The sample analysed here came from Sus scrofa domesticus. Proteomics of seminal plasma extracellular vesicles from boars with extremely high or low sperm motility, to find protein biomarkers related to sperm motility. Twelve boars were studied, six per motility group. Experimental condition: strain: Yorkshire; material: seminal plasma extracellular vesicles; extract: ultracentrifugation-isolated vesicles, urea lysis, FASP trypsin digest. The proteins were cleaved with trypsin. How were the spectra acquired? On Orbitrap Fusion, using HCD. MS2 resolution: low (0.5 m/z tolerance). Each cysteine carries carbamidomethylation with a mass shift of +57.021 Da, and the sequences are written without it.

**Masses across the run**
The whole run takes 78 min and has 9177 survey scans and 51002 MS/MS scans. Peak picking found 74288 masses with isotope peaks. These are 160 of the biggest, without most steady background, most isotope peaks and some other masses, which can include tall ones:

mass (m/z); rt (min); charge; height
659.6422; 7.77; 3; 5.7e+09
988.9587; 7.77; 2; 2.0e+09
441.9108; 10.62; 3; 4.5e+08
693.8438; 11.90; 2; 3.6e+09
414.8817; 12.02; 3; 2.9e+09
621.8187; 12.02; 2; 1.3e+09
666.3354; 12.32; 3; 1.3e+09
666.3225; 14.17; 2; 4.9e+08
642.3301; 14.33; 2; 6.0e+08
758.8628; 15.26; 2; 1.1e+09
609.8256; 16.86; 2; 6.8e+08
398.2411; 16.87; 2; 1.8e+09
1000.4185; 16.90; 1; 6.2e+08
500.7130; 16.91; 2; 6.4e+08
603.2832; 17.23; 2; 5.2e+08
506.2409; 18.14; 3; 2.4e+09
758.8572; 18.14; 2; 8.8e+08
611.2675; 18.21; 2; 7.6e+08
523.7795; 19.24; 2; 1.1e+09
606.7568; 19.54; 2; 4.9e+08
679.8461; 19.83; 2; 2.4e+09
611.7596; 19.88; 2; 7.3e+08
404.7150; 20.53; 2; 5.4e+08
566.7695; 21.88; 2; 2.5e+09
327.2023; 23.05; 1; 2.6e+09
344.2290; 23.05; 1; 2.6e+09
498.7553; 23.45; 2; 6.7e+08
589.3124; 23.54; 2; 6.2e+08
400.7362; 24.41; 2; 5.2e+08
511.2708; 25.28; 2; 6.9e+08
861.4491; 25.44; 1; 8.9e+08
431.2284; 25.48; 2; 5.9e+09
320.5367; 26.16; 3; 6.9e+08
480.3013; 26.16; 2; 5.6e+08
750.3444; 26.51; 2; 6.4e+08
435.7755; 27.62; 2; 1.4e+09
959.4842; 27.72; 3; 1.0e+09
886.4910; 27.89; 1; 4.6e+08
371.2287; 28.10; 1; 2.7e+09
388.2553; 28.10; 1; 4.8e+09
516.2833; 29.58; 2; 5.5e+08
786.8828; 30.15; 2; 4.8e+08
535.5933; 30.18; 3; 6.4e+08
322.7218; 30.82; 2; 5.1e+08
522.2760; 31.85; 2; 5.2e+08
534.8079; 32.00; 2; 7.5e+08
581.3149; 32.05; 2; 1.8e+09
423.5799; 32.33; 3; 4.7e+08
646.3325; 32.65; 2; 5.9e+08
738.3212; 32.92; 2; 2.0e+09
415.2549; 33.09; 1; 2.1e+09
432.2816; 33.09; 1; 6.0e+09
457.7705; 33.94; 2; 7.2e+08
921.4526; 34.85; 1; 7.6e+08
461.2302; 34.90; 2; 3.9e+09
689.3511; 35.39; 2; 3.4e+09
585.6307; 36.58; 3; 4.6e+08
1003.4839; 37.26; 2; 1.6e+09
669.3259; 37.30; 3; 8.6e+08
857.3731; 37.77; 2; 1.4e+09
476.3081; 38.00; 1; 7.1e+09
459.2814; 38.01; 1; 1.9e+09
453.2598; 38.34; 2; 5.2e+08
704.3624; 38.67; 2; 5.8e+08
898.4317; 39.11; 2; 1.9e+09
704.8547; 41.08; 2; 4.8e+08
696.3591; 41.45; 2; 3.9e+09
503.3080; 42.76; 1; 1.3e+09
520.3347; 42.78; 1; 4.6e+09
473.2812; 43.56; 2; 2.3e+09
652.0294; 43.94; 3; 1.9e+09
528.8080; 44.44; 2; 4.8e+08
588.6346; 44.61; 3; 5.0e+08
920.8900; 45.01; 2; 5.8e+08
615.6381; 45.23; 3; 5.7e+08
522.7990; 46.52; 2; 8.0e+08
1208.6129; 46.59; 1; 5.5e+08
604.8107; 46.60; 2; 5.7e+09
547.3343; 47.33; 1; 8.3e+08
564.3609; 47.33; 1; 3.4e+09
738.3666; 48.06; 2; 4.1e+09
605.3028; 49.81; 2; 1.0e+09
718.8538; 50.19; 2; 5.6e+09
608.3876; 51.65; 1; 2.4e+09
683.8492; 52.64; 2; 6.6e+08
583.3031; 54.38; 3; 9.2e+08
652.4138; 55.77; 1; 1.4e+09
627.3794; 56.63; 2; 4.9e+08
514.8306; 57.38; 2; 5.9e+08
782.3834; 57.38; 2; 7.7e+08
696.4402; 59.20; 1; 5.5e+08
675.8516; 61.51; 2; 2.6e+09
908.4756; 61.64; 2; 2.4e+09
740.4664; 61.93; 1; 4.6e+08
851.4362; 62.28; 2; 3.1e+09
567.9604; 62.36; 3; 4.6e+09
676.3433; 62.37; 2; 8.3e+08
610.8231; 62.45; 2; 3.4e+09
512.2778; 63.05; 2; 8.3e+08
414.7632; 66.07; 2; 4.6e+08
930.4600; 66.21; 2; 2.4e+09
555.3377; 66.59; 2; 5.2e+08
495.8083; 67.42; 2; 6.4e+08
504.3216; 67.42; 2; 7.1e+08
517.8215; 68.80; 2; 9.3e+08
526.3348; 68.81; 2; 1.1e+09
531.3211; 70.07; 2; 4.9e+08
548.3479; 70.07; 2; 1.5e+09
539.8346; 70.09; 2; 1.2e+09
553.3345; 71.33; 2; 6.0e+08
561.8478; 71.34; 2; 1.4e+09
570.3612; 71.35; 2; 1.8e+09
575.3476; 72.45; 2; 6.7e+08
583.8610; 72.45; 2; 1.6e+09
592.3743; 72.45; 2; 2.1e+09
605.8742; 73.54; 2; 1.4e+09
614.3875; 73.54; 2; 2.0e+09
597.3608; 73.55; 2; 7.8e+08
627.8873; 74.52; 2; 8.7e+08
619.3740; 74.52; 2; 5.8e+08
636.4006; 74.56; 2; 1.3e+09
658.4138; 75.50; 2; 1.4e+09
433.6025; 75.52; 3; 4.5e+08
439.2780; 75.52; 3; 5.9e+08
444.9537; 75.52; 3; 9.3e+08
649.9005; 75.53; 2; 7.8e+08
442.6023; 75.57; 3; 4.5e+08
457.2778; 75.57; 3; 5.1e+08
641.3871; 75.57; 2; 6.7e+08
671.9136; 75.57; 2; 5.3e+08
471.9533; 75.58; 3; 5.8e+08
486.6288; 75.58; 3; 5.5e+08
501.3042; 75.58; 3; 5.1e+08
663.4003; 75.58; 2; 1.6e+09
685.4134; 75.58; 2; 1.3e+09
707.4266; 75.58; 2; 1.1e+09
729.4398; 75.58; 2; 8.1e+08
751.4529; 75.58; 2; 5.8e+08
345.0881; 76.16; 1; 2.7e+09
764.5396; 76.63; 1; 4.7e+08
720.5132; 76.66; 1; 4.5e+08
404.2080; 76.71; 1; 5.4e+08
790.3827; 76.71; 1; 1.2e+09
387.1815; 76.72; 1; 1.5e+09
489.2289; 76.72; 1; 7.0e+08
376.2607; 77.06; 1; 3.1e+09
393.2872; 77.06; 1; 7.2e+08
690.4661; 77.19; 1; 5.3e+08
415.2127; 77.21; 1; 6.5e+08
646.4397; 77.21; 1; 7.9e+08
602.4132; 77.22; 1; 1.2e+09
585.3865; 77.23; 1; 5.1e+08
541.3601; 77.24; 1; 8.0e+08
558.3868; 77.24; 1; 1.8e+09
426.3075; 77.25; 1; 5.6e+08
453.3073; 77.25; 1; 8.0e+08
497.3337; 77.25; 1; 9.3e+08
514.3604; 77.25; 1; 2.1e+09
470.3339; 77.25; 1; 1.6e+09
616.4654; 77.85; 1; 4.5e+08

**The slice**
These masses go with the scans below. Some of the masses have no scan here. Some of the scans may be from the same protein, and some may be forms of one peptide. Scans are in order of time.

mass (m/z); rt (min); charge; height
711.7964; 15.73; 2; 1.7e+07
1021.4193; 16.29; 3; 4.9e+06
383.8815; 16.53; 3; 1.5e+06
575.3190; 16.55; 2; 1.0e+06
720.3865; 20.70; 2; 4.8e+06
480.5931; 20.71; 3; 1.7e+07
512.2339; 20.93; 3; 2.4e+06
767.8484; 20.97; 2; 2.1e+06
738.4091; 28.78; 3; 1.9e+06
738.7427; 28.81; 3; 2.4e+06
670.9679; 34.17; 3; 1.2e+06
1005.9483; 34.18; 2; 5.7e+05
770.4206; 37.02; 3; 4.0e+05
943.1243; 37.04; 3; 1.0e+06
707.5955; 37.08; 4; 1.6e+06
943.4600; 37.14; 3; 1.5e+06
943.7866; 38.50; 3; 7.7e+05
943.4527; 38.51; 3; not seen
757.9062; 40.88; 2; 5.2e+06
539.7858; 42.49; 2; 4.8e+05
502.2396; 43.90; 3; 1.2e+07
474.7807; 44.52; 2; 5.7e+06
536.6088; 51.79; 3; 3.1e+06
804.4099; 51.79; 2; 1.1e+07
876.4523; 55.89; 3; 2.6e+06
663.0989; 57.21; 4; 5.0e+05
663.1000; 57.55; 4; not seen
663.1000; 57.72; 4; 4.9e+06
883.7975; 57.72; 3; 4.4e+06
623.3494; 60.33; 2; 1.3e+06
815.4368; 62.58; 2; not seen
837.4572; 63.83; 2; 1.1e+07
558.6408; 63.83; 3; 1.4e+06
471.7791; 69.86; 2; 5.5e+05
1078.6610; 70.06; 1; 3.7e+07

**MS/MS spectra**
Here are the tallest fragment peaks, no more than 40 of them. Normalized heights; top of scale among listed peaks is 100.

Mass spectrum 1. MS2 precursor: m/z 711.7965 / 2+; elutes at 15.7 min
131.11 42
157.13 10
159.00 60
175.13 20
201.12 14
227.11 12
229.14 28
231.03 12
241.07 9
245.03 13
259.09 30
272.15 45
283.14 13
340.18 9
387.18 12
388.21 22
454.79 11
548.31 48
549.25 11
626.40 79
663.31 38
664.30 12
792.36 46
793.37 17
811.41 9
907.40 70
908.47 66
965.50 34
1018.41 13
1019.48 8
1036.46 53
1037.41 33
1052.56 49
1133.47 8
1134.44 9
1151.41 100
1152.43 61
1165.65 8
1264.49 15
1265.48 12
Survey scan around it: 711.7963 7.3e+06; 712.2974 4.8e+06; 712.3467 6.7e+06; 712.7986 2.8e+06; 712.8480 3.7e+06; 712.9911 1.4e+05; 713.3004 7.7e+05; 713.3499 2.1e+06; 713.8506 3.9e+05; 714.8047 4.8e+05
Suggested sequence: SALDEDEDCGGVR [0.99]
Annotation:
| m/z | ion |
|---|---|
| 131.11 | a2 |
| 157.13 | y1-18 |
| 159.00 | b2 |
| 175.13 | y1 |
| 272.15 | b3 |
| 387.18 | b4 |
| 388.21 | y4 |
| 548.31 | y5 |
| 549.25 | y5 isotope |
| 663.31 | y6 |
| 664.30 | y6 isotope |
| 792.36 | y7 |
| 793.37 | y7 isotope |
| 907.40 | y8 |
| 1018.41 | y9-18 |
| 1019.48 | y9-18 isotope |
| 1036.46 | y9 |
| 1037.41 | y9 isotope |
| 1133.47 | y10-18 |
| 1134.44 | y10-17 |
| 1151.41 | y10 |
| 1152.43 | y10 isotope |
| 1264.49 | y11 |
| 1265.48 | y11 isotope |

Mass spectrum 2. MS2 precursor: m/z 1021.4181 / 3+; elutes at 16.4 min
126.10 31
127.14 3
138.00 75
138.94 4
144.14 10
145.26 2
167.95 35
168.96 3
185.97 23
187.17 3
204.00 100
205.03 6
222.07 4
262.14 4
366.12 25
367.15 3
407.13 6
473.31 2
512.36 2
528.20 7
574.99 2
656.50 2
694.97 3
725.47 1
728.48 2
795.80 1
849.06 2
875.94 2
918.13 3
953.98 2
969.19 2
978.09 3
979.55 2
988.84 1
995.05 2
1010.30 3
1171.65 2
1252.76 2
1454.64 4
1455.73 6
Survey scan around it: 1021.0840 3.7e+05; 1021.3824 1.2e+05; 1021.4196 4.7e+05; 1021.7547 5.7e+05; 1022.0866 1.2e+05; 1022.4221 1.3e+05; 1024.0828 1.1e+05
Suggested sequence: none found

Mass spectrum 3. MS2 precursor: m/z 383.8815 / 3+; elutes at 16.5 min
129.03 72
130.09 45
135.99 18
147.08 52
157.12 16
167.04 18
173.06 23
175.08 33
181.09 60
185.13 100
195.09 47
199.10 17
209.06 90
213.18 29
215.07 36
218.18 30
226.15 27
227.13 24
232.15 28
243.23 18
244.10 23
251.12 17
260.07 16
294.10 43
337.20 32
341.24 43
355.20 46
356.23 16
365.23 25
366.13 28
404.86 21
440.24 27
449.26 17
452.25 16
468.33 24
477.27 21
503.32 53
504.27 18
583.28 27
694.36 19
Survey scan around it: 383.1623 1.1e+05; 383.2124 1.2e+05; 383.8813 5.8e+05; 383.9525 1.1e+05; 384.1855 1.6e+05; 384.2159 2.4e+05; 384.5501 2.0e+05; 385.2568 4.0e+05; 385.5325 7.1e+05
Suggested sequence: VIEPQDIHAK [0.99]
Annotation:
| m/z | ion |
|---|---|
| 129.03 | y1-18 |
| 147.08 | y1 |
| 185.13 | a2 |
| 195.09 | y5(3+) or b2-18 |
| 213.18 | b2 |
| 218.18 | y2 |
| 337.20 | y3-18 |
| 355.20 | y3 |
| 404.86 | y7(2+) |
| 468.33 | y4 |
| 583.28 | y5 |
| 694.36 | y6-17 |

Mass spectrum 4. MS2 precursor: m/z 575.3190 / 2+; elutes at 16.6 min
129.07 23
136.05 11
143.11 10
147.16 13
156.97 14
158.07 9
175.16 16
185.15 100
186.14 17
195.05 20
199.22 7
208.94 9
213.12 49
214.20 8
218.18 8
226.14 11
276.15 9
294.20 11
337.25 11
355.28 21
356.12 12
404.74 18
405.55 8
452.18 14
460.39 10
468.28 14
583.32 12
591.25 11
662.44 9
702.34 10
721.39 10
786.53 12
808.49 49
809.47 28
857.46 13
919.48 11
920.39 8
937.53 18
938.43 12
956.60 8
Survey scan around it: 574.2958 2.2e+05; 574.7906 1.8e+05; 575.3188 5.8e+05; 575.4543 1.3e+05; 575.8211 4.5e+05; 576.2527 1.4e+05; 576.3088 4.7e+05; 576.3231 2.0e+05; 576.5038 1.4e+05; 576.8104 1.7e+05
Same neutral mass as scan 3, in a different charge state and at about the same time. The peaks in common include that scan's b2, y1, y2, y3, y4, y5 and y7(2+).
Suggested sequence: VIEPQDIHAK [0.99]
Annotation:
| m/z | ion |
|---|---|
| 129.07 | y1-18 |
| 147.16 | y1 |
| 185.15 | a2 |
| 213.12 | b2 |
| 218.18 | y2 |
| 337.25 | y3-18 |
| 355.28 | y3 |
| 404.74 | y7(2+) |
| 468.28 | y4 |
| 583.32 | y5 |
| 808.49 | y7 |
| 809.47 | y7 isotope |
| 919.48 | y8-18 |
| 937.53 | y8 |
| 938.43 | y8 isotope |

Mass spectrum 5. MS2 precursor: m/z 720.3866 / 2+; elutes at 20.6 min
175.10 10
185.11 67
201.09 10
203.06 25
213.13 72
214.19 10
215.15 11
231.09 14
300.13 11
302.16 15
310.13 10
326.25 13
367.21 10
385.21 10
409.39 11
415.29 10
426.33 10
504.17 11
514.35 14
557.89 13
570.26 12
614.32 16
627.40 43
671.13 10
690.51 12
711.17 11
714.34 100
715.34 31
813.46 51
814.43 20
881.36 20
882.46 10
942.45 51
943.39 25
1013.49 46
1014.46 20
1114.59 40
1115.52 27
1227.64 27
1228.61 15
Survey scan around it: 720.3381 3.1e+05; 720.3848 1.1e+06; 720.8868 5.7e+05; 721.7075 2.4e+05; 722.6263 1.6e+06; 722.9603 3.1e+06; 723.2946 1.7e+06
Suggested sequence: VILTAEVSGGSHGGR [0.99]
Annotation:
| m/z | ion |
|---|---|
| 175.10 | y1 |
| 185.11 | a2 |
| 213.13 | b2 |
| 215.15 | y2-17 |
| 326.25 | b3 |
| 409.39 | b4-18 |
| 426.33 | y4 |
| 557.89 | y12(2+) |
| 570.26 | y6 |
| 614.32 | y13(2+) |
| 627.40 | b6 or y7 |
| 671.13 | y14(2+) |
| 714.34 | y8 |
| 715.34 | y8 isotope |
| 813.46 | y9 or b8 |
| 942.45 | y10 |
| 943.39 | y10 isotope |
| 1013.49 | y11 |
| 1114.59 | y12 |
| 1115.52 | y12 isotope |
| 1227.64 | y13 |
| 1228.61 | y13 isotope |

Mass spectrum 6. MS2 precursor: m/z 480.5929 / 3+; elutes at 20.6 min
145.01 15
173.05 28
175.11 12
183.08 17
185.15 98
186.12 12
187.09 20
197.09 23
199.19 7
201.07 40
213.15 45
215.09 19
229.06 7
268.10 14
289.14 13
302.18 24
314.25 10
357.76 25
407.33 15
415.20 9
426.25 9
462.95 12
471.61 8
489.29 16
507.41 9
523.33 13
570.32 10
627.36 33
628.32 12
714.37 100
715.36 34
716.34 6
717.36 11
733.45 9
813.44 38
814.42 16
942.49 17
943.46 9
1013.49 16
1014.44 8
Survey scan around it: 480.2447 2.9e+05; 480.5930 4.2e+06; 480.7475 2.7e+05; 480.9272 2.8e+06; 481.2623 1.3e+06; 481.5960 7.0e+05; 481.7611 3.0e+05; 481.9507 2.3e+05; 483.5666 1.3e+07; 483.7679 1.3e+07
Same neutral mass as scan 5, at another charge and at about the same time. Recurring here: that scan's b2, y1, y4, y6, y8, y10 and y11.
Suggested sequence: VILTAEVSGGSHGGR [0.99]
Annotation:
| m/z | ion |
|---|---|
| 145.01 | y3(2+) |
| 175.11 | y1 |
| 185.15 | a2 |
| 213.15 | b2 |
| 215.09 | y2-17 |
| 289.14 | y3 |
| 314.25 | y7(2+) |
| 357.76 | y8(2+) |
| 407.33 | y9(2+) or b8(2+) |
| 426.25 | y4 |
| 462.95 | y10-18(2+) |
| 471.61 | y10(2+) |
| 507.41 | y11(2+) |
| 570.32 | y6 |
| 627.36 | b6 or y7 |
| 714.37 | y8 |
| 715.36 | y8 isotope |
| 813.44 | y9 or b8 |
| 942.49 | y10 |
| 943.46 | y10 isotope |
| 1013.49 | y11 |
| 1014.44 | y11 isotope |

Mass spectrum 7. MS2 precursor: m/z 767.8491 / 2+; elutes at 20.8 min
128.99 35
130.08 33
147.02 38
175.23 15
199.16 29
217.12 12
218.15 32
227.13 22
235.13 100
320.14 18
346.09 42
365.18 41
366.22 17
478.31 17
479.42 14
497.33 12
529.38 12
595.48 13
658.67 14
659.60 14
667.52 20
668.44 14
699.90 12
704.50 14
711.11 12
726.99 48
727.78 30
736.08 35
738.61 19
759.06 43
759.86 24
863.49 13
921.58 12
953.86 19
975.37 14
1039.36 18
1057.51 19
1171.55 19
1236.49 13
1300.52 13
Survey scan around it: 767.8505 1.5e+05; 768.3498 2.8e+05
Suggested sequence: HPESN(deam)TAGM(ox)DIFAK [0.90]
Annotation:
| m/z | ion |
|---|---|
| 128.99 | y1-18 |
| 147.02 | y1 |
| 217.12 | b2-18 |
| 218.15 | y2 |
| 235.13 | b2 |
| 346.09 | b3-18 |
| 365.18 | y3 |
| 478.31 | y4 |
| 529.38 | b10(2+) |
| 759.06 | precursor-18(2+) |
| 1039.36 | b10-18 |
| 1057.51 | b10 |
| 1171.55 | y11 |
| 1300.52 | y12 or b12-17 |

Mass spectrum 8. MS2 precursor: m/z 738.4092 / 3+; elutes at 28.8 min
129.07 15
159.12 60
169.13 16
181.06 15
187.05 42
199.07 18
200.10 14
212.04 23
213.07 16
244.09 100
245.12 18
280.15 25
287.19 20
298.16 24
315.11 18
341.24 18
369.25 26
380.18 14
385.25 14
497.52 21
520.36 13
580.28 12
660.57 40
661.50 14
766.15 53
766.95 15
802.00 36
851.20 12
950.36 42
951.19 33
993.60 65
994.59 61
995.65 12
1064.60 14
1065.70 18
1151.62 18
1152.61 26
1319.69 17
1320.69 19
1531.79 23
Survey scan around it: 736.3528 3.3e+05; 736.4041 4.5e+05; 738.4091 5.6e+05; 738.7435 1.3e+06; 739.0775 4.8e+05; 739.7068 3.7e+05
Suggested sequence: SVGAPTVAPNPASAPSAPQKPLR [0.99]
Annotation:
| m/z | ion |
|---|---|
| 159.12 | a2 |
| 169.13 | b2-18 |
| 187.05 | b2 |
| 244.09 | b3 |
| 287.19 | a4 |
| 315.11 | b4 |
| 385.25 | y3 |
| 497.52 | y9(2+) |
| 660.57 | y13(2+) |
| 766.15 | y15(2+) |
| 851.20 | y17(2+) or b19(2+) |
| 950.36 | y19(2+) |
| 993.60 | y9 |
| 1064.60 | y10 |
| 1151.62 | y11 |
| 1319.69 | y13 |

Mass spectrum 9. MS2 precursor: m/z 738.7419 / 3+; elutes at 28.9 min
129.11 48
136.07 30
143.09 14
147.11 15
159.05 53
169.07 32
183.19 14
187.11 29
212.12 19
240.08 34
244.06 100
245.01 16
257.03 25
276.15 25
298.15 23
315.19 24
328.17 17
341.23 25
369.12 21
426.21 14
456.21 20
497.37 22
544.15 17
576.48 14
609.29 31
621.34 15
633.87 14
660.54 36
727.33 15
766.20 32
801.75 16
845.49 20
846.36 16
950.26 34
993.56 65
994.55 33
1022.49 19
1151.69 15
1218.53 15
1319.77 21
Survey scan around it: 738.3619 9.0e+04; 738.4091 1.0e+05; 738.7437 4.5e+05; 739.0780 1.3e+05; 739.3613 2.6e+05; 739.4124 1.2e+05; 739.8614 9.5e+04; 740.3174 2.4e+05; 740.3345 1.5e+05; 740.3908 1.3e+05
Suggested sequence: SVGAPTVAPNPASAPSAPQKPLR via the M+1 peak [0.90]
Annotation:
| m/z | ion |
|---|---|
| 159.05 | a2 |
| 169.07 | b2-18 |
| 187.11 | b2 |
| 244.06 | b3 |
| 315.19 | b4 |
| 497.37 | y9(2+) |
| 576.48 | y11(2+) |
| 633.87 | y19(3+) |
| 660.54 | y13(2+) |
| 766.20 | y15(2+) |
| 801.75 | y16(2+) |
| 950.26 | y19(2+) |
| 993.56 | y9 |
| 994.55 | y9 isotope |
| 1151.69 | y11 |
| 1319.77 | y13 |

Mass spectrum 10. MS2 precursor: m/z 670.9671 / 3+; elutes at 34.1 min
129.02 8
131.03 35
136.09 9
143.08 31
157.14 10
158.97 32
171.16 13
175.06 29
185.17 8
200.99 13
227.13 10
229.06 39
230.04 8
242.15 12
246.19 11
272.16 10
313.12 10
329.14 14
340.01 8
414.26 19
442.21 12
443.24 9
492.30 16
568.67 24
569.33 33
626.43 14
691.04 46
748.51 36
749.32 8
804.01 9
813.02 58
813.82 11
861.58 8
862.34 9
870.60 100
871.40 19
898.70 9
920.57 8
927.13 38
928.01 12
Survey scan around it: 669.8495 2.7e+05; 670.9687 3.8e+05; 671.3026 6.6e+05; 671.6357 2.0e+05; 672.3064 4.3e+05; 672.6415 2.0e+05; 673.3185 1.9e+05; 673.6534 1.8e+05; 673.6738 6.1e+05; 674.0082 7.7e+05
Compared with scan 1, this peptide measures about 588.30 Da heavier. Shared peaks include scan 1's b2, b3 and y1.
Suggested sequence: SALDEDEDCGGVRDFVAR [0.99]
Annotation:
| m/z | ion |
|---|---|
| 131.03 | a2 |
| 157.14 | y1-18 |
| 158.97 | b2 |
| 175.06 | y1 |
| 246.19 | y2 |
| 272.16 | b3 |
| 492.30 | y4 |
| 568.67 | y10(2+) |
| 626.43 | y11(2+) |
| 691.04 | y12(2+) |
| 748.51 | y13(2+) |
| 804.01 | y14-18(2+) |
| 813.02 | y14(2+) |
| 861.58 | y15-18(2+) |
| 862.34 | y7 |
| 870.60 | y15(2+) |
| 927.13 | y16(2+) |

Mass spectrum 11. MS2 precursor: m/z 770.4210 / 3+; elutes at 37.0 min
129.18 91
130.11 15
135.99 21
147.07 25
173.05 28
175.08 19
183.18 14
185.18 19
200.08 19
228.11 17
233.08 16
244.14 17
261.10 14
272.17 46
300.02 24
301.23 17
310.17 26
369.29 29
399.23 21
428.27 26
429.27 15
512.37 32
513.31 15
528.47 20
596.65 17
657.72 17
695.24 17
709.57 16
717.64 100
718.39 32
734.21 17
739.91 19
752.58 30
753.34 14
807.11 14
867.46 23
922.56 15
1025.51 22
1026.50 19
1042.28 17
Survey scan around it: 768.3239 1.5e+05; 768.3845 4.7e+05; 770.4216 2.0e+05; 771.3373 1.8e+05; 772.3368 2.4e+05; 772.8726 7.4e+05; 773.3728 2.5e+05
Suggested sequence: KVPYVDEEGTPVKPLEPNGIK [0.90]
Annotation:
| m/z | ion |
|---|---|
| 129.18 | y1-18 |
| 135.99 | imm. Y |
| 147.07 | y1 |
| 200.08 | a2 |
| 228.11 | b2 |
| 596.65 | y11(2+) |
| 657.72 | b12(2+) |
| 739.91 | y14(2+) |
| 867.46 | y8 |
| 1025.51 | b19(2+) |

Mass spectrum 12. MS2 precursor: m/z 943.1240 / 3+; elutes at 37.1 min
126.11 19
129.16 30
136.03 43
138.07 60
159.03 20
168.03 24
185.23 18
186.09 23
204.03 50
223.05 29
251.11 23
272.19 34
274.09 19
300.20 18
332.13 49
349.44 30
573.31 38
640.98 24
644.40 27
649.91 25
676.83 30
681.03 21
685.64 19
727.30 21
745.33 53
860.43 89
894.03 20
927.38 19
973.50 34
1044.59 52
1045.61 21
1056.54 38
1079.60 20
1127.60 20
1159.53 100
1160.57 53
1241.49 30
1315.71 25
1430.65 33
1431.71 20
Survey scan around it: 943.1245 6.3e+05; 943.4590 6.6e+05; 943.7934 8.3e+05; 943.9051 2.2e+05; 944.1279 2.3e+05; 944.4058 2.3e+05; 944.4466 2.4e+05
Suggested sequence: YSVLQQHAEANGVDGVDALDTASHTTK [0.99]
Annotation:
| m/z | ion |
|---|---|
| 126.11 | b2(2+) |
| 129.16 | y1-18 |
| 136.03 | imm. Y |
| 223.05 | a2 |
| 251.11 | b2 |
| 332.13 | b3-18 |
| 573.31 | y5 |
| 640.98 | b12-18(2+) |
| 644.40 | y6 |
| 649.91 | b12(2+) or y13-17(2+) |
| 727.30 | y7-18 |
| 745.33 | y7 |
| 860.43 | y8 |
| 927.38 | b8 |
| 973.50 | y9 |
| 1044.59 | y10 |
| 1045.61 | y10 isotope |
| 1056.54 | b9 |
| 1127.60 | b10 |
| 1159.53 | y11 |
| 1160.57 | y11 isotope |
| 1241.49 | b11 |
| 1315.71 | y13 |
| 1430.65 | y14 |
| 1431.71 | y14 isotope |

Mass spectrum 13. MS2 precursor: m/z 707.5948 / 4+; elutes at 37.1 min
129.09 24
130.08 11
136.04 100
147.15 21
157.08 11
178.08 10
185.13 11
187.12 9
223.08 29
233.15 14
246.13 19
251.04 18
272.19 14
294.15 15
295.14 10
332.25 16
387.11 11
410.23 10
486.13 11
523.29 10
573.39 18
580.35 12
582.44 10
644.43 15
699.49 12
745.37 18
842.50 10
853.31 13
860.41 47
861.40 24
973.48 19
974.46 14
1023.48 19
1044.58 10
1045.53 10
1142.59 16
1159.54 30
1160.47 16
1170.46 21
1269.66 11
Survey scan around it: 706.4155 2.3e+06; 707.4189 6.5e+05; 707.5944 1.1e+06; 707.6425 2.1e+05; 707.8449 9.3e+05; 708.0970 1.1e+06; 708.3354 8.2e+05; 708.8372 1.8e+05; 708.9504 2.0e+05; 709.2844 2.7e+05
Same neutral mass as scan 12, in a different charge state and at about the same time. Shared peaks include that scan's b2, y5, y6, y7, y8, y9, y10 and y11.
Suggested sequence: YSVLQQHAEANGVDGVDALDTASHTTK [0.90]
Annotation:
| m/z | ion |
|---|---|
| 129.09 | y1-18 |
| 136.04 | imm. Y |
| 147.15 | y1 |
| 223.08 | a2 |
| 233.15 | b2-18 |
| 251.04 | b2 |
| 332.25 | b3-18 or y3-17 |
| 486.13 | y4 |
| 573.39 | y5 |
| 580.35 | y11(2+) |
| 644.43 | y6 |
| 699.49 | b13(2+) |
| 745.37 | y7 |
| 860.41 | y8 |
| 861.40 | y8 isotope |
| 973.48 | y9 |
| 974.46 | y9 isotope |
| 1044.58 | y10 |
| 1142.59 | y11-17 |
| 1159.54 | y11 |
| 1160.47 | y11 isotope |

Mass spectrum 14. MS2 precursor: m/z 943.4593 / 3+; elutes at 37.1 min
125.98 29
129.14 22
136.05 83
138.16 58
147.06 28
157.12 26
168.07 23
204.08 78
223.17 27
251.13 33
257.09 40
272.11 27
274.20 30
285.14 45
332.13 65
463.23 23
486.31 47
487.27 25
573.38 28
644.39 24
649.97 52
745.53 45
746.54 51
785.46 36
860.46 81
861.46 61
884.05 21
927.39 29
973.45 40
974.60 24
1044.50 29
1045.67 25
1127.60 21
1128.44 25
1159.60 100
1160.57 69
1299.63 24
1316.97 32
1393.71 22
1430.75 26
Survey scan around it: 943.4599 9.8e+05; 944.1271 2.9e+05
Suggested sequence: YSVLQQHAEANGVDGVDALDTASHTTK via the M+1 peak [0.98]
Annotation:
| m/z | ion |
|---|---|
| 129.14 | y1-18 |
| 136.05 | imm. Y |
| 147.06 | y1 |
| 223.17 | a2 |
| 251.13 | b2 |
| 332.13 | b3-18 or y3-17 |
| 463.23 | b4 |
| 486.31 | y4 |
| 573.38 | y5 |
| 644.39 | y6 |
| 649.97 | b12(2+) |
| 745.53 | y7 |
| 746.54 | y22(3+) |
| 785.46 | b15(2+) |
| 860.46 | y8 |
| 927.39 | b8 |
| 973.45 | y9 |
| 974.60 | y9 isotope |
| 1044.50 | y10 |
| 1127.60 | b10 |
| 1128.44 | b22(2+) |
| 1159.60 | y11 |
| 1160.57 | y11 isotope |
| 1430.75 | y14 |

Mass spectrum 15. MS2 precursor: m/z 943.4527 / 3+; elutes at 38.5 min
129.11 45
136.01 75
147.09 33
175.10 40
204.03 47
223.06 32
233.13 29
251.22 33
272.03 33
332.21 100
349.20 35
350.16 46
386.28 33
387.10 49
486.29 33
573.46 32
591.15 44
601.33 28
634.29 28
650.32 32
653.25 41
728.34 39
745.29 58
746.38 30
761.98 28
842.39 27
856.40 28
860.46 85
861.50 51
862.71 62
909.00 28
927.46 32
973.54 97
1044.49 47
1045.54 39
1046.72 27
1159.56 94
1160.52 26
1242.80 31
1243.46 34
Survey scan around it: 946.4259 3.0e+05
Against scan 12, the neutral mass is about 0.99 Da heavier. The peaks in common include that scan's b2, b8, y5, y7, y8, y9, y10 and y11.
Suggested sequence: YSVLQQHAEAN(deam)GVDGVDALDTASHTTK [0.90]
Annotation:
| m/z | ion |
|---|---|
| 129.11 | y1-18 |
| 136.01 | imm. Y |
| 147.09 | y1 |
| 175.10 | y3(2+) |
| 223.06 | a2 |
| 233.13 | b2-18 |
| 251.22 | b2 |
| 332.21 | y3-17 or b3-18 |
| 349.20 | y3 |
| 350.16 | b3 |
| 486.29 | y4 |
| 573.46 | y5 |
| 650.32 | b12(2+) |
| 745.29 | y7 |
| 746.38 | y7 isotope |
| 842.39 | y8-18 or y17-18(2+) |
| 856.40 | b7 |
| 860.46 | y8 |
| 861.50 | y8 isotope |
| 927.46 | b8 |
| 973.54 | y9 |
| 1044.49 | y10 |
| 1045.54 | y10 isotope |
| 1159.56 | y11 |
| 1160.52 | y11 isotope |

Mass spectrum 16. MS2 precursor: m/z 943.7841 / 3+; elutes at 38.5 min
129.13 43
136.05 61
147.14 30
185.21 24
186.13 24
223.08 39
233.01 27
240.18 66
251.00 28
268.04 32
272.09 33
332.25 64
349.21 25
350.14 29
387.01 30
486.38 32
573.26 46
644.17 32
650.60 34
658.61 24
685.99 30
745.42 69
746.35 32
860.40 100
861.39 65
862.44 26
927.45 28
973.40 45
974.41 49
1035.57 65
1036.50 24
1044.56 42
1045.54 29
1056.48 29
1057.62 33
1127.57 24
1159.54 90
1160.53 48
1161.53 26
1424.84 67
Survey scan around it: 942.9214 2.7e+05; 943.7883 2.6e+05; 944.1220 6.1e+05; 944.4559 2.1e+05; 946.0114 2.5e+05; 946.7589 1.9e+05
Suggested sequence: YSVLQQHAEAN(deam)GVDGVDALDTASHTTK via the M+1 peak [0.90]
Annotation:
| m/z | ion |
|---|---|
| 129.13 | y1-18 |
| 136.05 | imm. Y |
| 147.14 | y1 |
| 223.08 | a2 |
| 233.01 | b2-18 |
| 251.00 | b2 |
| 349.21 | y3 |
| 350.14 | b3 |
| 486.38 | y4 |
| 573.26 | y5 |
| 644.17 | y6 |
| 650.60 | b12(2+) |
| 658.61 | y13(2+) or y20(3+) |
| 745.42 | y7 |
| 746.35 | y7 isotope |
| 860.40 | y8 |
| 861.39 | y8 isotope |
| 927.45 | b8 |
| 973.40 | y9 |
| 1044.56 | y10 |
| 1045.54 | y10 isotope |
| 1056.48 | b9 |
| 1127.57 | b10 |
| 1159.54 | y11 |
| 1160.53 | y11 isotope |

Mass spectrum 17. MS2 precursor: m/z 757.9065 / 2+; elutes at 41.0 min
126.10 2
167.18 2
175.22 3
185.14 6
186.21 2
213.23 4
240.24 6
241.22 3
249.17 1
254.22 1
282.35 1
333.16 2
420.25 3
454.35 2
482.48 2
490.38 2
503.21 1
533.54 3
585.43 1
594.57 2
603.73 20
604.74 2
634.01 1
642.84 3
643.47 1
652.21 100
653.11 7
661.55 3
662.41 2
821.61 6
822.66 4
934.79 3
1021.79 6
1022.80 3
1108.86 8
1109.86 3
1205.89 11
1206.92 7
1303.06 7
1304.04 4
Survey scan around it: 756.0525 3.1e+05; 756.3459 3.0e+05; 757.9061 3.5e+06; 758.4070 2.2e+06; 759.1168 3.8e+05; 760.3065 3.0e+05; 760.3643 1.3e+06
Suggested sequence: VLPPSSLCQLSSAR [0.99]
Annotation:
| m/z | ion |
|---|---|
| 175.22 | y1 |
| 213.23 | b2 |
| 420.25 | y4 |
| 533.54 | y5 |
| 594.57 | y11-18(2+) |
| 603.73 | y11(2+) |
| 652.21 | y12(2+) |
| 661.55 | y6 |
| 662.41 | y6 isotope |
| 821.61 | y7 |
| 822.66 | y7 isotope |
| 934.79 | y8 |
| 1021.79 | y9 |
| 1022.80 | y9 isotope |
| 1108.86 | y10 |
| 1109.86 | y10 isotope |
| 1205.89 | y11 |
| 1206.92 | y11 isotope |
| 1303.06 | y12 |
| 1304.04 | y12 isotope |

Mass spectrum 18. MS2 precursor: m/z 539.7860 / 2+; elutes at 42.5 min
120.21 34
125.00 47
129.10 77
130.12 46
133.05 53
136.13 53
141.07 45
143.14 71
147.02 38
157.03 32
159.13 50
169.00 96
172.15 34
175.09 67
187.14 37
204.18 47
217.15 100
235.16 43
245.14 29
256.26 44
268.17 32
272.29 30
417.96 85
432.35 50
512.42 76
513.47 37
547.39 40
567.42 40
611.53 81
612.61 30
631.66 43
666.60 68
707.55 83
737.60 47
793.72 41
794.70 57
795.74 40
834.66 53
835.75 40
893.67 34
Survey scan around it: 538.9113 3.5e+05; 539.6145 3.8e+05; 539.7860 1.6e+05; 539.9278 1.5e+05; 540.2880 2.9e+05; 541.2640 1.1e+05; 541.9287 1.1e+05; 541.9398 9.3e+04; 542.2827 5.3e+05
Suggested sequence: MLPAVTFDGK [0.99]
Annotation:
| m/z | ion |
|---|---|
| 120.21 | imm. F |
| 204.18 | y2 |
| 245.14 | b2 |
| 417.96 | y8(2+) |
| 512.42 | b5 |
| 567.42 | y5 |
| 666.60 | y6 |
| 737.60 | y7 |
| 834.66 | y8 |

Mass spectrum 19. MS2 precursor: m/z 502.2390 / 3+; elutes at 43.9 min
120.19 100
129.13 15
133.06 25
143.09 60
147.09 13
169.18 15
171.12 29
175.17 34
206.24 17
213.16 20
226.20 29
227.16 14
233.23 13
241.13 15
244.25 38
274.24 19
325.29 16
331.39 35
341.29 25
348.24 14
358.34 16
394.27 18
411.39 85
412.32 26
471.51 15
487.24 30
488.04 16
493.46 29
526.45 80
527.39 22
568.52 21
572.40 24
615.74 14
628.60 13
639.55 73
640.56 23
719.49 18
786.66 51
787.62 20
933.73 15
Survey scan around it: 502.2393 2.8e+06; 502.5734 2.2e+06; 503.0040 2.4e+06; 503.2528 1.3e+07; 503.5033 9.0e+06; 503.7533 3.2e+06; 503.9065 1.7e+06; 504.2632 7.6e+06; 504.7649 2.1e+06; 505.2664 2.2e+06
Suggested sequence: CPQN(deam)AFFLDHVR [0.75]; else CPQ(deam)NAFFLDHVR [0.15]
Annotation (top candidate):
| m/z | ion |
|---|---|
| 120.19 | imm. F |
| 175.17 | y1 |
| 206.24 | y3(2+) |
| 274.24 | y2 |
| 358.34 | a3 |
| 411.39 | y3 |
| 412.32 | y3 isotope |
| 526.45 | y4 |
| 527.39 | y4 isotope |
| 572.40 | b5 |
| 639.55 | y5 |
| 640.56 | y5 isotope |
| 719.49 | b6 |
| 786.66 | y6 |
| 787.62 | y6 isotope |
| 933.73 | y7 |

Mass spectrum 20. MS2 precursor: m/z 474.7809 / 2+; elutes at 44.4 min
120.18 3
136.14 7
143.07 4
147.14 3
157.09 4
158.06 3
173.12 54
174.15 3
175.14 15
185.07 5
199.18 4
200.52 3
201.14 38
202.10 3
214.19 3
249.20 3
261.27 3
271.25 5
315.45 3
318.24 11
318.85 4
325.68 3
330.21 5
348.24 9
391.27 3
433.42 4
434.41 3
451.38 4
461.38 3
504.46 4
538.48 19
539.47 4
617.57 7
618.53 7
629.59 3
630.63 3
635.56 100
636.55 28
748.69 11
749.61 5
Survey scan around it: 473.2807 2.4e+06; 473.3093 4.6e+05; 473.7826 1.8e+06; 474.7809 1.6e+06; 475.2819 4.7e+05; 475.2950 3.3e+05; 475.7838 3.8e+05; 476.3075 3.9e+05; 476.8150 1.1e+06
Suggested sequence: SLIPSYIR [0.85]; else something else [0.15]
Annotation:
| m/z | ion |
|---|---|
| 136.14 | imm. Y |
| 173.12 | a2 |
| 175.14 | y1 |
| 201.14 | b2 |
| 271.25 | y2-17 |
| 318.24 | y5(2+) |
| 433.42 | y3-18 |
| 451.38 | y3 |
| 538.48 | y4 |
| 539.47 | y4 isotope |
| 617.57 | y5-18 |
| 635.56 | y5 |
| 636.55 | y5 isotope |
| 748.69 | y6 |
| 749.61 | y6 isotope |

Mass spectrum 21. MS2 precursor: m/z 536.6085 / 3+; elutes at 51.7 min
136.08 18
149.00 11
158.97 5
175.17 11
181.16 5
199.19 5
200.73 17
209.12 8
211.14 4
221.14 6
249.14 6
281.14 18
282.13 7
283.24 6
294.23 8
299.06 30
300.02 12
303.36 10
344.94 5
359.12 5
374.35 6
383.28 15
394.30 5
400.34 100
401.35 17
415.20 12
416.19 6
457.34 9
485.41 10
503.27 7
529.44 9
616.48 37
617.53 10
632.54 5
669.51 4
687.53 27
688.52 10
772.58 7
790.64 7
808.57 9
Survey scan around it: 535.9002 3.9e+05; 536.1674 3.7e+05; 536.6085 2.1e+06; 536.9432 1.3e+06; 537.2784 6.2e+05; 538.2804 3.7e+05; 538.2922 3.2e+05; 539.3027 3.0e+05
Suggested sequence: EPIYFTGLASEPGAR [0.99]
Annotation:
| m/z | ion |
|---|---|
| 136.08 | imm. Y |
| 175.17 | y1 |
| 199.19 | a2 |
| 200.73 | y4(2+) |
| 303.36 | y3 |
| 383.28 | y4-17 |
| 400.34 | y4 |
| 401.35 | y4 isotope |
| 485.41 | b4-18 |
| 503.27 | b4 |
| 529.44 | y5 |
| 616.48 | y6 |
| 617.53 | y6 isotope |
| 632.54 | b5-18 |
| 669.51 | y7-18 |
| 687.53 | y7 |
| 688.52 | y7 isotope |
| 808.57 | b7 |

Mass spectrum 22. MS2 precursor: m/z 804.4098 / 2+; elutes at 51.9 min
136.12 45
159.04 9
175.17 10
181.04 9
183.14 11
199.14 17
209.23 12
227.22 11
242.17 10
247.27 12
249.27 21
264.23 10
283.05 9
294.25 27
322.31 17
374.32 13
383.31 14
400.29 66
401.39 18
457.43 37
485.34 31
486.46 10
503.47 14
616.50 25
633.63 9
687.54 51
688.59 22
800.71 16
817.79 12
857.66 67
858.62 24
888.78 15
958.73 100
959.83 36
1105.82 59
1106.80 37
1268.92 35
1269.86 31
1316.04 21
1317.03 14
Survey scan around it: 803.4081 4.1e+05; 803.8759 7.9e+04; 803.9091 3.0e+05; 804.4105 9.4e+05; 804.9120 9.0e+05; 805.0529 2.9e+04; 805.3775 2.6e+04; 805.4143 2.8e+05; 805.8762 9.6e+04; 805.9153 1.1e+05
The same neutral mass as scan 21, at another charge and at about the same time. Shared peaks include that scan's b4, y1, y4, y6 and y7.
Suggested sequence: EPIYFTGLASEPGAR [0.99]
Annotation:
| m/z | ion |
|---|---|
| 136.12 | imm. Y |
| 175.17 | y1 |
| 209.23 | b2-18 |
| 227.22 | b2 |
| 322.31 | b3-18 |
| 383.31 | y4-17 |
| 400.29 | y4 |
| 401.39 | y4 isotope |
| 485.34 | b4-18 |
| 486.46 | b4-18 isotope |
| 503.47 | b4 |
| 616.50 | y6 |
| 687.54 | y7 |
| 688.59 | y7 isotope |
| 800.71 | y8 |
| 857.66 | y9 |
| 858.62 | y9 isotope |
| 958.73 | y10 |
| 959.83 | y10 isotope |
| 1105.82 | y11 |
| 1106.80 | y11 isotope |
| 1268.92 | y12 |
| 1269.86 | y12 isotope |

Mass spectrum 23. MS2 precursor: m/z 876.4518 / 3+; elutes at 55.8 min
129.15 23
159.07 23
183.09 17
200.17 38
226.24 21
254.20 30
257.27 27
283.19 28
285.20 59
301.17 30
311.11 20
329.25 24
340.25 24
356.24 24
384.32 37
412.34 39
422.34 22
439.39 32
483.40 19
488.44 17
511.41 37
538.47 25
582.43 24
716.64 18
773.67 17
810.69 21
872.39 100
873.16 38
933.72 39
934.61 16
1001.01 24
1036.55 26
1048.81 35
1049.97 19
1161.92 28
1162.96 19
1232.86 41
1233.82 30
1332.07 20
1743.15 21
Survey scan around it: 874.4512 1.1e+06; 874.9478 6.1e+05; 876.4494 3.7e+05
Suggested sequence: not identified

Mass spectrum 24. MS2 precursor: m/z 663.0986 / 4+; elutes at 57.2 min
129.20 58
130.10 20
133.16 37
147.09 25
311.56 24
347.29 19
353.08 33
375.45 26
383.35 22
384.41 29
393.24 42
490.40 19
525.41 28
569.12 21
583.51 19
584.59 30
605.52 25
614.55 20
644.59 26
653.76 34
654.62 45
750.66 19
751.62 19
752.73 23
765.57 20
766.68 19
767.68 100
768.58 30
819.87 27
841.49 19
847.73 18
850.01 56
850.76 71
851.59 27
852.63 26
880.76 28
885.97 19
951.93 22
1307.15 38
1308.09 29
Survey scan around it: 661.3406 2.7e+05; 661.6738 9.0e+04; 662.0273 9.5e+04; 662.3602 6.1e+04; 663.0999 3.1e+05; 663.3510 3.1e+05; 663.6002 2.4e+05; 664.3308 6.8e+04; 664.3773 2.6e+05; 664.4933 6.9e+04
Suggested sequence: KPADLQNLAPGTHPPFITFNN(deam)EVK [0.85]; else KPADLQNLAPGTHPPFITFN(deam)NEVK [0.10]
Annotation (top candidate):
| m/z | ion |
|---|---|
| 129.20 | y1-18 |
| 147.09 | y1 |
| 375.45 | y3 |
| 384.41 | b7(2+) or a4 |
| 490.40 | y4 |
| 605.52 | y10(2+) |
| 653.76 | b6 |
| 750.66 | b7-17 |
| 751.62 | y6 |
| 767.68 | b7 |
| 768.58 | b7 isotope |
| 850.01 | y15(2+) |
| 880.76 | b8 |
| 951.93 | b9 |
| 1307.15 | y11 |
| 1308.09 | y11 isotope |

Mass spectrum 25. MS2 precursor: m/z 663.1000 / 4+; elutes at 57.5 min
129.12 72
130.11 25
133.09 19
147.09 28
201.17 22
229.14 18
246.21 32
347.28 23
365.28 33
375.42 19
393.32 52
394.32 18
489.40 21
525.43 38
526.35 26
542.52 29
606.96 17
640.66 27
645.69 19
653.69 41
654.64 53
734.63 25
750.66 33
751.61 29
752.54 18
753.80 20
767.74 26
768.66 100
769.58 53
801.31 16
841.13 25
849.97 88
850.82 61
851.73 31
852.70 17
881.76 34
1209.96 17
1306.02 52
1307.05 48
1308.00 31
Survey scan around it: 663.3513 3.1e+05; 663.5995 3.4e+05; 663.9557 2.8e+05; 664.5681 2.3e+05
Same precursor as scan 24 and at about the same time. A modification may sit on another residue here, which would move the fragments between the two sites. Recurring here: scan 24's b6, b7, y1, y3 and y15(2+).
Suggested sequence: KPADLQNLAPGTHPPFITFN(deam)NEVK [0.70]; else KPADLQNLAPGTHPPFITFNN(deam)EVK [0.25]
Annotation (top candidate):
| m/z | ion |
|---|---|
| 147.09 | y1 |
| 246.21 | y2 |
| 375.42 | y3 |
| 489.40 | y4 |
| 525.43 | b5 |
| 653.69 | b6 |
| 734.63 | y6-17 |
| 750.66 | b7-17 |
| 767.74 | b7 |
| 841.13 | y15-18(2+) |
| 849.97 | y15(2+) |
| 1209.96 | y10 |

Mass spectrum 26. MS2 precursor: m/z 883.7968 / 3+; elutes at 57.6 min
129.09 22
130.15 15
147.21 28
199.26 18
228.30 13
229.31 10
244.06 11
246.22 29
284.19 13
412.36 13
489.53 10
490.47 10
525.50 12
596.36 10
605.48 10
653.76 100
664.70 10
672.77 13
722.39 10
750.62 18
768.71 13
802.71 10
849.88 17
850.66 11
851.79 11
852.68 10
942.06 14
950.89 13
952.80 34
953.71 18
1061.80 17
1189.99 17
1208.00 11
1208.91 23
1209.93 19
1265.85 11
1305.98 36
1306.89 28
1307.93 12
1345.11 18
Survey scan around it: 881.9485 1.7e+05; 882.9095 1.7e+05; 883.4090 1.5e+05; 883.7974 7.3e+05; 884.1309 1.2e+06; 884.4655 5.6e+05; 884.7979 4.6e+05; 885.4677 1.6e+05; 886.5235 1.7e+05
Suggested sequence: KPADLQN(deam)LAPGTHPPFITFNNEVK [0.50]; else KPADLQ(deam)NLAPGTHPPFITFNNEVK [0.35]; else something else [0.15]
Annotation (top candidate):
| m/z | ion |
|---|---|
| 147.21 | y1 |
| 246.22 | y2 |
| 412.36 | b4 |
| 489.53 | y4 |
| 525.50 | b5 or b10(2+) |
| 653.76 | b6 or y11(2+) |
| 750.62 | y6 |
| 768.71 | b7 |
| 849.88 | y15(2+) |
| 851.79 | y7 |
| 950.89 | b18(2+) |
| 952.80 | b9 |
| 953.71 | b9 isotope |
| 1208.00 | b12 |
| 1208.91 | y10 |
| 1209.93 | y10 isotope |
| 1305.98 | y11 |
| 1306.89 | y11 isotope |
| 1345.11 | b13 |

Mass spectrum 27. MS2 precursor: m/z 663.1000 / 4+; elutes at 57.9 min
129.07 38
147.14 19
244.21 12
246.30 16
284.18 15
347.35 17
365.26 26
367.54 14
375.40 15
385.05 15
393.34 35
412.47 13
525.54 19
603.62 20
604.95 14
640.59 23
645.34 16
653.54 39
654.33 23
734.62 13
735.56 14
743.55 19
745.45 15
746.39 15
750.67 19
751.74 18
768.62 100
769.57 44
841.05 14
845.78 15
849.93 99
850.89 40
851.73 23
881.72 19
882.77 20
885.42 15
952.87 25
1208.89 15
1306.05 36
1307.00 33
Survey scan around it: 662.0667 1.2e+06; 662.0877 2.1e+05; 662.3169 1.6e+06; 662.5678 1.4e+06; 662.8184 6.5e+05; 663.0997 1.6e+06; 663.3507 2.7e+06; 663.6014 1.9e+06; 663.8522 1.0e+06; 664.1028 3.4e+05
Same precursor as scan 24. A modification may sit on another residue here, which would move the fragments between the two sites. Recurring here: that scan's y1, y3 and y15(2+).
Suggested sequence: KPADLQ(deam)NLAPGTHPPFITFNNEVK [0.70]; else KPADLQN(deam)LAPGTHPPFITFNNEVK [0.20]
Annotation (top candidate):
| m/z | ion |
|---|---|
| 147.14 | y1 |
| 246.30 | y2 |
| 375.40 | y3 |
| 385.05 | b7(2+) |
| 412.47 | b4 |
| 525.54 | b5 |
| 603.62 | y5 |
| 653.54 | y11(2+) |
| 750.67 | y6 |
| 768.62 | b7 |
| 769.57 | b7 isotope |
| 849.93 | y15(2+) |
| 881.72 | b8 |
| 885.42 | y16(2+) |
| 952.87 | b9 |
| 1208.89 | y10 |
| 1306.05 | y11 |
| 1307.00 | y11 isotope |

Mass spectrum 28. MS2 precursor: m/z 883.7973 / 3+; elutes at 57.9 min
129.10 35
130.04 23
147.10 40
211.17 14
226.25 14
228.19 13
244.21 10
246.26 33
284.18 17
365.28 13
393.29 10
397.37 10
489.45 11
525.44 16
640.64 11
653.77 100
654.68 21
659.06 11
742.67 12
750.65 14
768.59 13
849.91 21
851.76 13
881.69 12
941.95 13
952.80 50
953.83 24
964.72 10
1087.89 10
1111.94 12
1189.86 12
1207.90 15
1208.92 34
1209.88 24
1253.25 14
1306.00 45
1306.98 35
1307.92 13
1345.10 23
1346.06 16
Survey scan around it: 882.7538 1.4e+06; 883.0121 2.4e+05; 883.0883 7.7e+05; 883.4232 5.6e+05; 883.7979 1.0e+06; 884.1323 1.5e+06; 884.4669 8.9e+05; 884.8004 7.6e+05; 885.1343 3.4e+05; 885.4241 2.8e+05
Suggested sequence: KPADLQ(deam)NLAPGTHPPFITFNNEVK [0.50]; else KPADLQN(deam)LAPGTHPPFITFNNEVK [0.40]
Annotation (top candidate):
| m/z | ion |
|---|---|
| 147.10 | y1 |
| 226.25 | b2 |
| 246.26 | y2 |
| 489.45 | y4 |
| 525.44 | b5 or b10(2+) |
| 653.77 | y11(2+) |
| 750.65 | y6 |
| 768.59 | b7 |
| 849.91 | y15(2+) |
| 851.76 | y7 |
| 881.69 | b8 |
| 941.95 | y17(2+) or b18-18(2+) |
| 952.80 | b9 |
| 953.83 | b9 isotope |
| 964.72 | y8 |
| 1111.94 | y9 |
| 1189.86 | b12-18 |
| 1207.90 | b12 |
| 1208.92 | y10 |
| 1209.88 | y10 isotope |
| 1306.00 | y11 |
| 1306.98 | y11 isotope |
| 1345.10 | b13 |
| 1346.06 | b13 isotope |

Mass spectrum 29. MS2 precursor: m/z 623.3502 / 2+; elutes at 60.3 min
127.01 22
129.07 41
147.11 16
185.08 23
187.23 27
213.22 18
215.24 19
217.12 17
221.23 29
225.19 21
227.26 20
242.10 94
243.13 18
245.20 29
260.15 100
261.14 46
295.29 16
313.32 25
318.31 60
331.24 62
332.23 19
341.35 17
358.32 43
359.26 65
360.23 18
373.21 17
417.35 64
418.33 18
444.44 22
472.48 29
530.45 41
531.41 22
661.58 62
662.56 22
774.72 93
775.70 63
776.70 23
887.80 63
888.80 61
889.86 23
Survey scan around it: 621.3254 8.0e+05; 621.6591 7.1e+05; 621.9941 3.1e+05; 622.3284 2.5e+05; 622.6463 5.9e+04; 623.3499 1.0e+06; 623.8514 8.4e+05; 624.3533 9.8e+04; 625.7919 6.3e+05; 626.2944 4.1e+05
Suggested sequence: GSDVIIMLVGNK [0.99]
Annotation:
| m/z | ion |
|---|---|
| 127.01 | b2-18 |
| 129.07 | y1-18 |
| 147.11 | y1 |
| 242.10 | b3-18 |
| 260.15 | b3 |
| 318.31 | y3 |
| 331.24 | y6(2+) or a4 |
| 341.35 | b4-18 |
| 359.26 | b4 |
| 360.23 | b4 isotope |
| 417.35 | y4 |
| 418.33 | y4 isotope |
| 444.44 | a5 or y8(2+) |
| 472.48 | b5 |
| 530.45 | y5 |
| 661.58 | y6 |
| 662.56 | y6 isotope |
| 774.72 | y7 |
| 887.80 | y8 |

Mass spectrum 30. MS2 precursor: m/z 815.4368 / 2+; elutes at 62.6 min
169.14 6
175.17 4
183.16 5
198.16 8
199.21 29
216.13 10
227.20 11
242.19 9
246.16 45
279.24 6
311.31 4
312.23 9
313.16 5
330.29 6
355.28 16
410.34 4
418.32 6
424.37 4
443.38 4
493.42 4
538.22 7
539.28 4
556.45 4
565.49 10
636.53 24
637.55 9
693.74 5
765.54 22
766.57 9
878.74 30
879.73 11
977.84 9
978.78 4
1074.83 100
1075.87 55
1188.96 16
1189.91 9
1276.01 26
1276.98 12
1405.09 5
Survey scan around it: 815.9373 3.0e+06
Suggested sequence: LLQSNPVLEAFGN(deam)AR [0.99]
Annotation:
| m/z | ion |
|---|---|
| 175.17 | y1 |
| 199.21 | a2 |
| 227.20 | b2 |
| 246.16 | y2 |
| 355.28 | b3 |
| 418.32 | y4 |
| 424.37 | b4-18 |
| 538.22 | y10(2+) |
| 556.45 | b5 |
| 565.49 | y5 |
| 636.53 | y6 or b6-17 |
| 693.74 | y13-18(2+) |
| 765.54 | y7 |
| 766.57 | y7 isotope |
| 878.74 | y8 |
| 879.73 | y8 isotope |
| 977.84 | y9 |
| 978.78 | y9 isotope |
| 1074.83 | y10 |
| 1075.87 | y10 isotope |
| 1188.96 | y11 |
| 1189.91 | y11 isotope |
| 1276.01 | y12 |
| 1276.98 | y12 isotope |

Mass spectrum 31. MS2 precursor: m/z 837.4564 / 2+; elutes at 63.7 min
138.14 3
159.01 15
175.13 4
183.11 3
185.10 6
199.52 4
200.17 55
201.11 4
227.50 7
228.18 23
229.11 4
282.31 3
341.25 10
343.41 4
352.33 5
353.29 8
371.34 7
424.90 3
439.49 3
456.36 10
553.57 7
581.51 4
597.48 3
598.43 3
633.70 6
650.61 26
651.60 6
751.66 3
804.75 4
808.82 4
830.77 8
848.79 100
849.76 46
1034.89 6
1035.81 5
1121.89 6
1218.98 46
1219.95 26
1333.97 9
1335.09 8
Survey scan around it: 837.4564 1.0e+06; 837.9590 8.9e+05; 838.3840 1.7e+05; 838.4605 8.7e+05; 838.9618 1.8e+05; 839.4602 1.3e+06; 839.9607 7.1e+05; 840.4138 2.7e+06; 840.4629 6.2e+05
Suggested sequence: NILDPSWPTPPPALR [0.99]
Annotation:
| m/z | ion |
|---|---|
| 159.01 | imm. W |
| 175.13 | y1 |
| 200.17 | a2 |
| 228.18 | b2 |
| 341.25 | b3 |
| 456.36 | b4 or y4 |
| 633.70 | y6-17 |
| 650.61 | y6 |
| 651.60 | y6 isotope |
| 751.66 | y7 |
| 808.82 | b7-18 |
| 830.77 | y8-18 |
| 848.79 | y8 |
| 849.76 | y8 isotope |
| 1034.89 | y9 |
| 1035.81 | y9 isotope |
| 1218.98 | y11 |
| 1219.95 | y11 isotope |
| 1333.97 | y12 |
| 1335.09 | y12 isotope |

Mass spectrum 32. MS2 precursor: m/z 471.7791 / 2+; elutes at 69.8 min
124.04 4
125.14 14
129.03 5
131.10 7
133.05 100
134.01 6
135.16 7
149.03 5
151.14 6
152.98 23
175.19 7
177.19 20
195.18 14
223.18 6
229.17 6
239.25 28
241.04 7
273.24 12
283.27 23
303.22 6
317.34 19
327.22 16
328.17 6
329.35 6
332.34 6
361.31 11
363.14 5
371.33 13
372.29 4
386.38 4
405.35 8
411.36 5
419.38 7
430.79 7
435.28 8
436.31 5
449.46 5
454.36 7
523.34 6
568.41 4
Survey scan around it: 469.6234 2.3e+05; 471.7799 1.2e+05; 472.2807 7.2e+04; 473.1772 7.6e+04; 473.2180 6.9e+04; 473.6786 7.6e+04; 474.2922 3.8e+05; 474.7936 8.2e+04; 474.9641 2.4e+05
Suggested sequence: not identified

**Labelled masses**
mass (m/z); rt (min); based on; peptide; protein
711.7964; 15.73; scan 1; SALDEDEDCGGVR; Sortilin (A0A8D0R5B1)
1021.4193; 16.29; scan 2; unknown; -
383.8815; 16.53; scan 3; VIEPQDIHAK; Methanethiol oxidase (A0A4X1W0Z5)
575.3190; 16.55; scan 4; VIEPQDIHAK; Methanethiol oxidase (A0A4X1W0Z5)
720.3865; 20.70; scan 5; VILTAEVSGGSHGGR; Sortilin (A0A8D0R5B1)
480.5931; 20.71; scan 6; VILTAEVSGGSHGGR; Sortilin (A0A8D0R5B1)
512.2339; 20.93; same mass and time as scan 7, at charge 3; HPESN(deam)TAGM(ox)DIFAK; CLIC4
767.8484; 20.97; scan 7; HPESN(deam)TAGM(ox)DIFAK; CLIC4
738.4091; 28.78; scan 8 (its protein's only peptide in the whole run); SVGAPTVAPNPASAPSAPQKPLR; NHSL3 (rests on one peptide)
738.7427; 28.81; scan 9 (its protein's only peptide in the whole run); SVGAPTVAPNPASAPSAPQKPLR via the M+1 peak; NHSL3 (rests on one peptide)
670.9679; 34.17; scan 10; SALDEDEDCGGVRDFVAR; Sortilin (A0A8D0R5B1)
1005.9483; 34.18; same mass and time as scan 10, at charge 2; SALDEDEDCGGVRDFVAR; Sortilin (A0A8D0R5B1)
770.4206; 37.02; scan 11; KVPYVDEEGTPVKPLEPNGIK; UDP-N-acetylglucosamine pyrophosphorylase 1 like 1 (A0A8D1C189)
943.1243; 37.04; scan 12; YSVLQQHAEANGVDGVDALDTASHTTK; Sortilin (A0A8D0R5B1)
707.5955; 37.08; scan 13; YSVLQQHAEANGVDGVDALDTASHTTK; Sortilin (A0A8D0R5B1)
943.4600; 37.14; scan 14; YSVLQQHAEANGVDGVDALDTASHTTK via the M+1 peak; Sortilin (A0A8D0R5B1)
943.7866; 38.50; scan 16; YSVLQQHAEAN(deam)GVDGVDALDTASHTTK via the M+1 peak; Sortilin (A0A8D0R5B1)
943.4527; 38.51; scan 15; YSVLQQHAEAN(deam)GVDGVDALDTASHTTK; Sortilin (A0A8D0R5B1)
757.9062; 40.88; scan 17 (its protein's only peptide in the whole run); VLPPSSLCQLSSAR; PTTG1IP (rests on one peptide)
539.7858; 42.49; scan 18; MLPAVTFDGK; UDP-N-acetylglucosamine pyrophosphorylase 1 like 1 (A0A8D1C189)
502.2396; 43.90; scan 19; CPQN(deam)AFFLDHVR (site uncertain); Unconventional myosin-Ic isoform X2 (A0A480T7A3)
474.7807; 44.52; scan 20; SLIPSYIR; Ras-related protein Rab-6B (A0A4X1TPZ6)
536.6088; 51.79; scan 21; EPIYFTGLASEPGAR; Sortilin (A0A8D0R5B1)
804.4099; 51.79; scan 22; EPIYFTGLASEPGAR; Sortilin (A0A8D0R5B1)
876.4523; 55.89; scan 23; unknown; -
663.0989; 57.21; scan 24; KPADLQNLAPGTHPPFITFNN(deam)EVK (site uncertain); CLIC4
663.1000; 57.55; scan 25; KPADLQNLAPGTHPPFITFN(deam)NEVK (site uncertain); CLIC4
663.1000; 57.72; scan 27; KPADLQ(deam)NLAPGTHPPFITFNNEVK (site uncertain); CLIC4
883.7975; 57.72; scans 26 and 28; KPADLQ(deam)NLAPGTHPPFITFNNEVK (site uncertain); CLIC4
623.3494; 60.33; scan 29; GSDVIIMLVGNK; Ras-related protein Rab-6B (A0A4X1TPZ6)
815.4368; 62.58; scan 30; LLQSNPVLEAFGN(deam)AR; a variant or close relative of Unconventional myosin-Ic isoform X2 (A0A480T7A3)
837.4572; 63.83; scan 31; NILDPSWPTPPPALR; Unconventional myosin-Ic isoform X2 (A0A480T7A3)
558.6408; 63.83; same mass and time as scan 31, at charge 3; NILDPSWPTPPPALR; Unconventional myosin-Ic isoform X2 (A0A480T7A3)
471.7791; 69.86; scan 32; unknown; -
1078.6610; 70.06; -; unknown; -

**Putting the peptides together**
- Scans 1, 5, 6, 10, 12, 13, 14, 15, 16, 21 and 22: 5 peptides of Sortilin (A0A8D0R5B1). These scans cover residues 169-186, 273-287, 656-670 and 916-942 of its 955 residues.
- Scans 7, 24, 25, 26, 27 and 28: 2 peptides of Chloride intracellular channel protein (CLIC4, A0A0B8RZN4). These scans cover residues 62-85 and 111-124 of its 253 residues.
- Scans 11 and 18: 2 peptides of UDP-N-acetylglucosamine pyrophosphorylase 1 like 1 (A0A8D1C189). These scans cover residues 201-210 and 360-380 of its 587 residues.
- Scans 19, 30 and 31: 3 peptides of Unconventional myosin-Ic isoform X2 (A0A480T7A3) or of its close relatives.
- Scans 20 and 29: 2 peptides of Ras-related protein Rab-6B (A0A4X1TPZ6). These scans cover residues 225-232 and 264-275 of its 356 residues.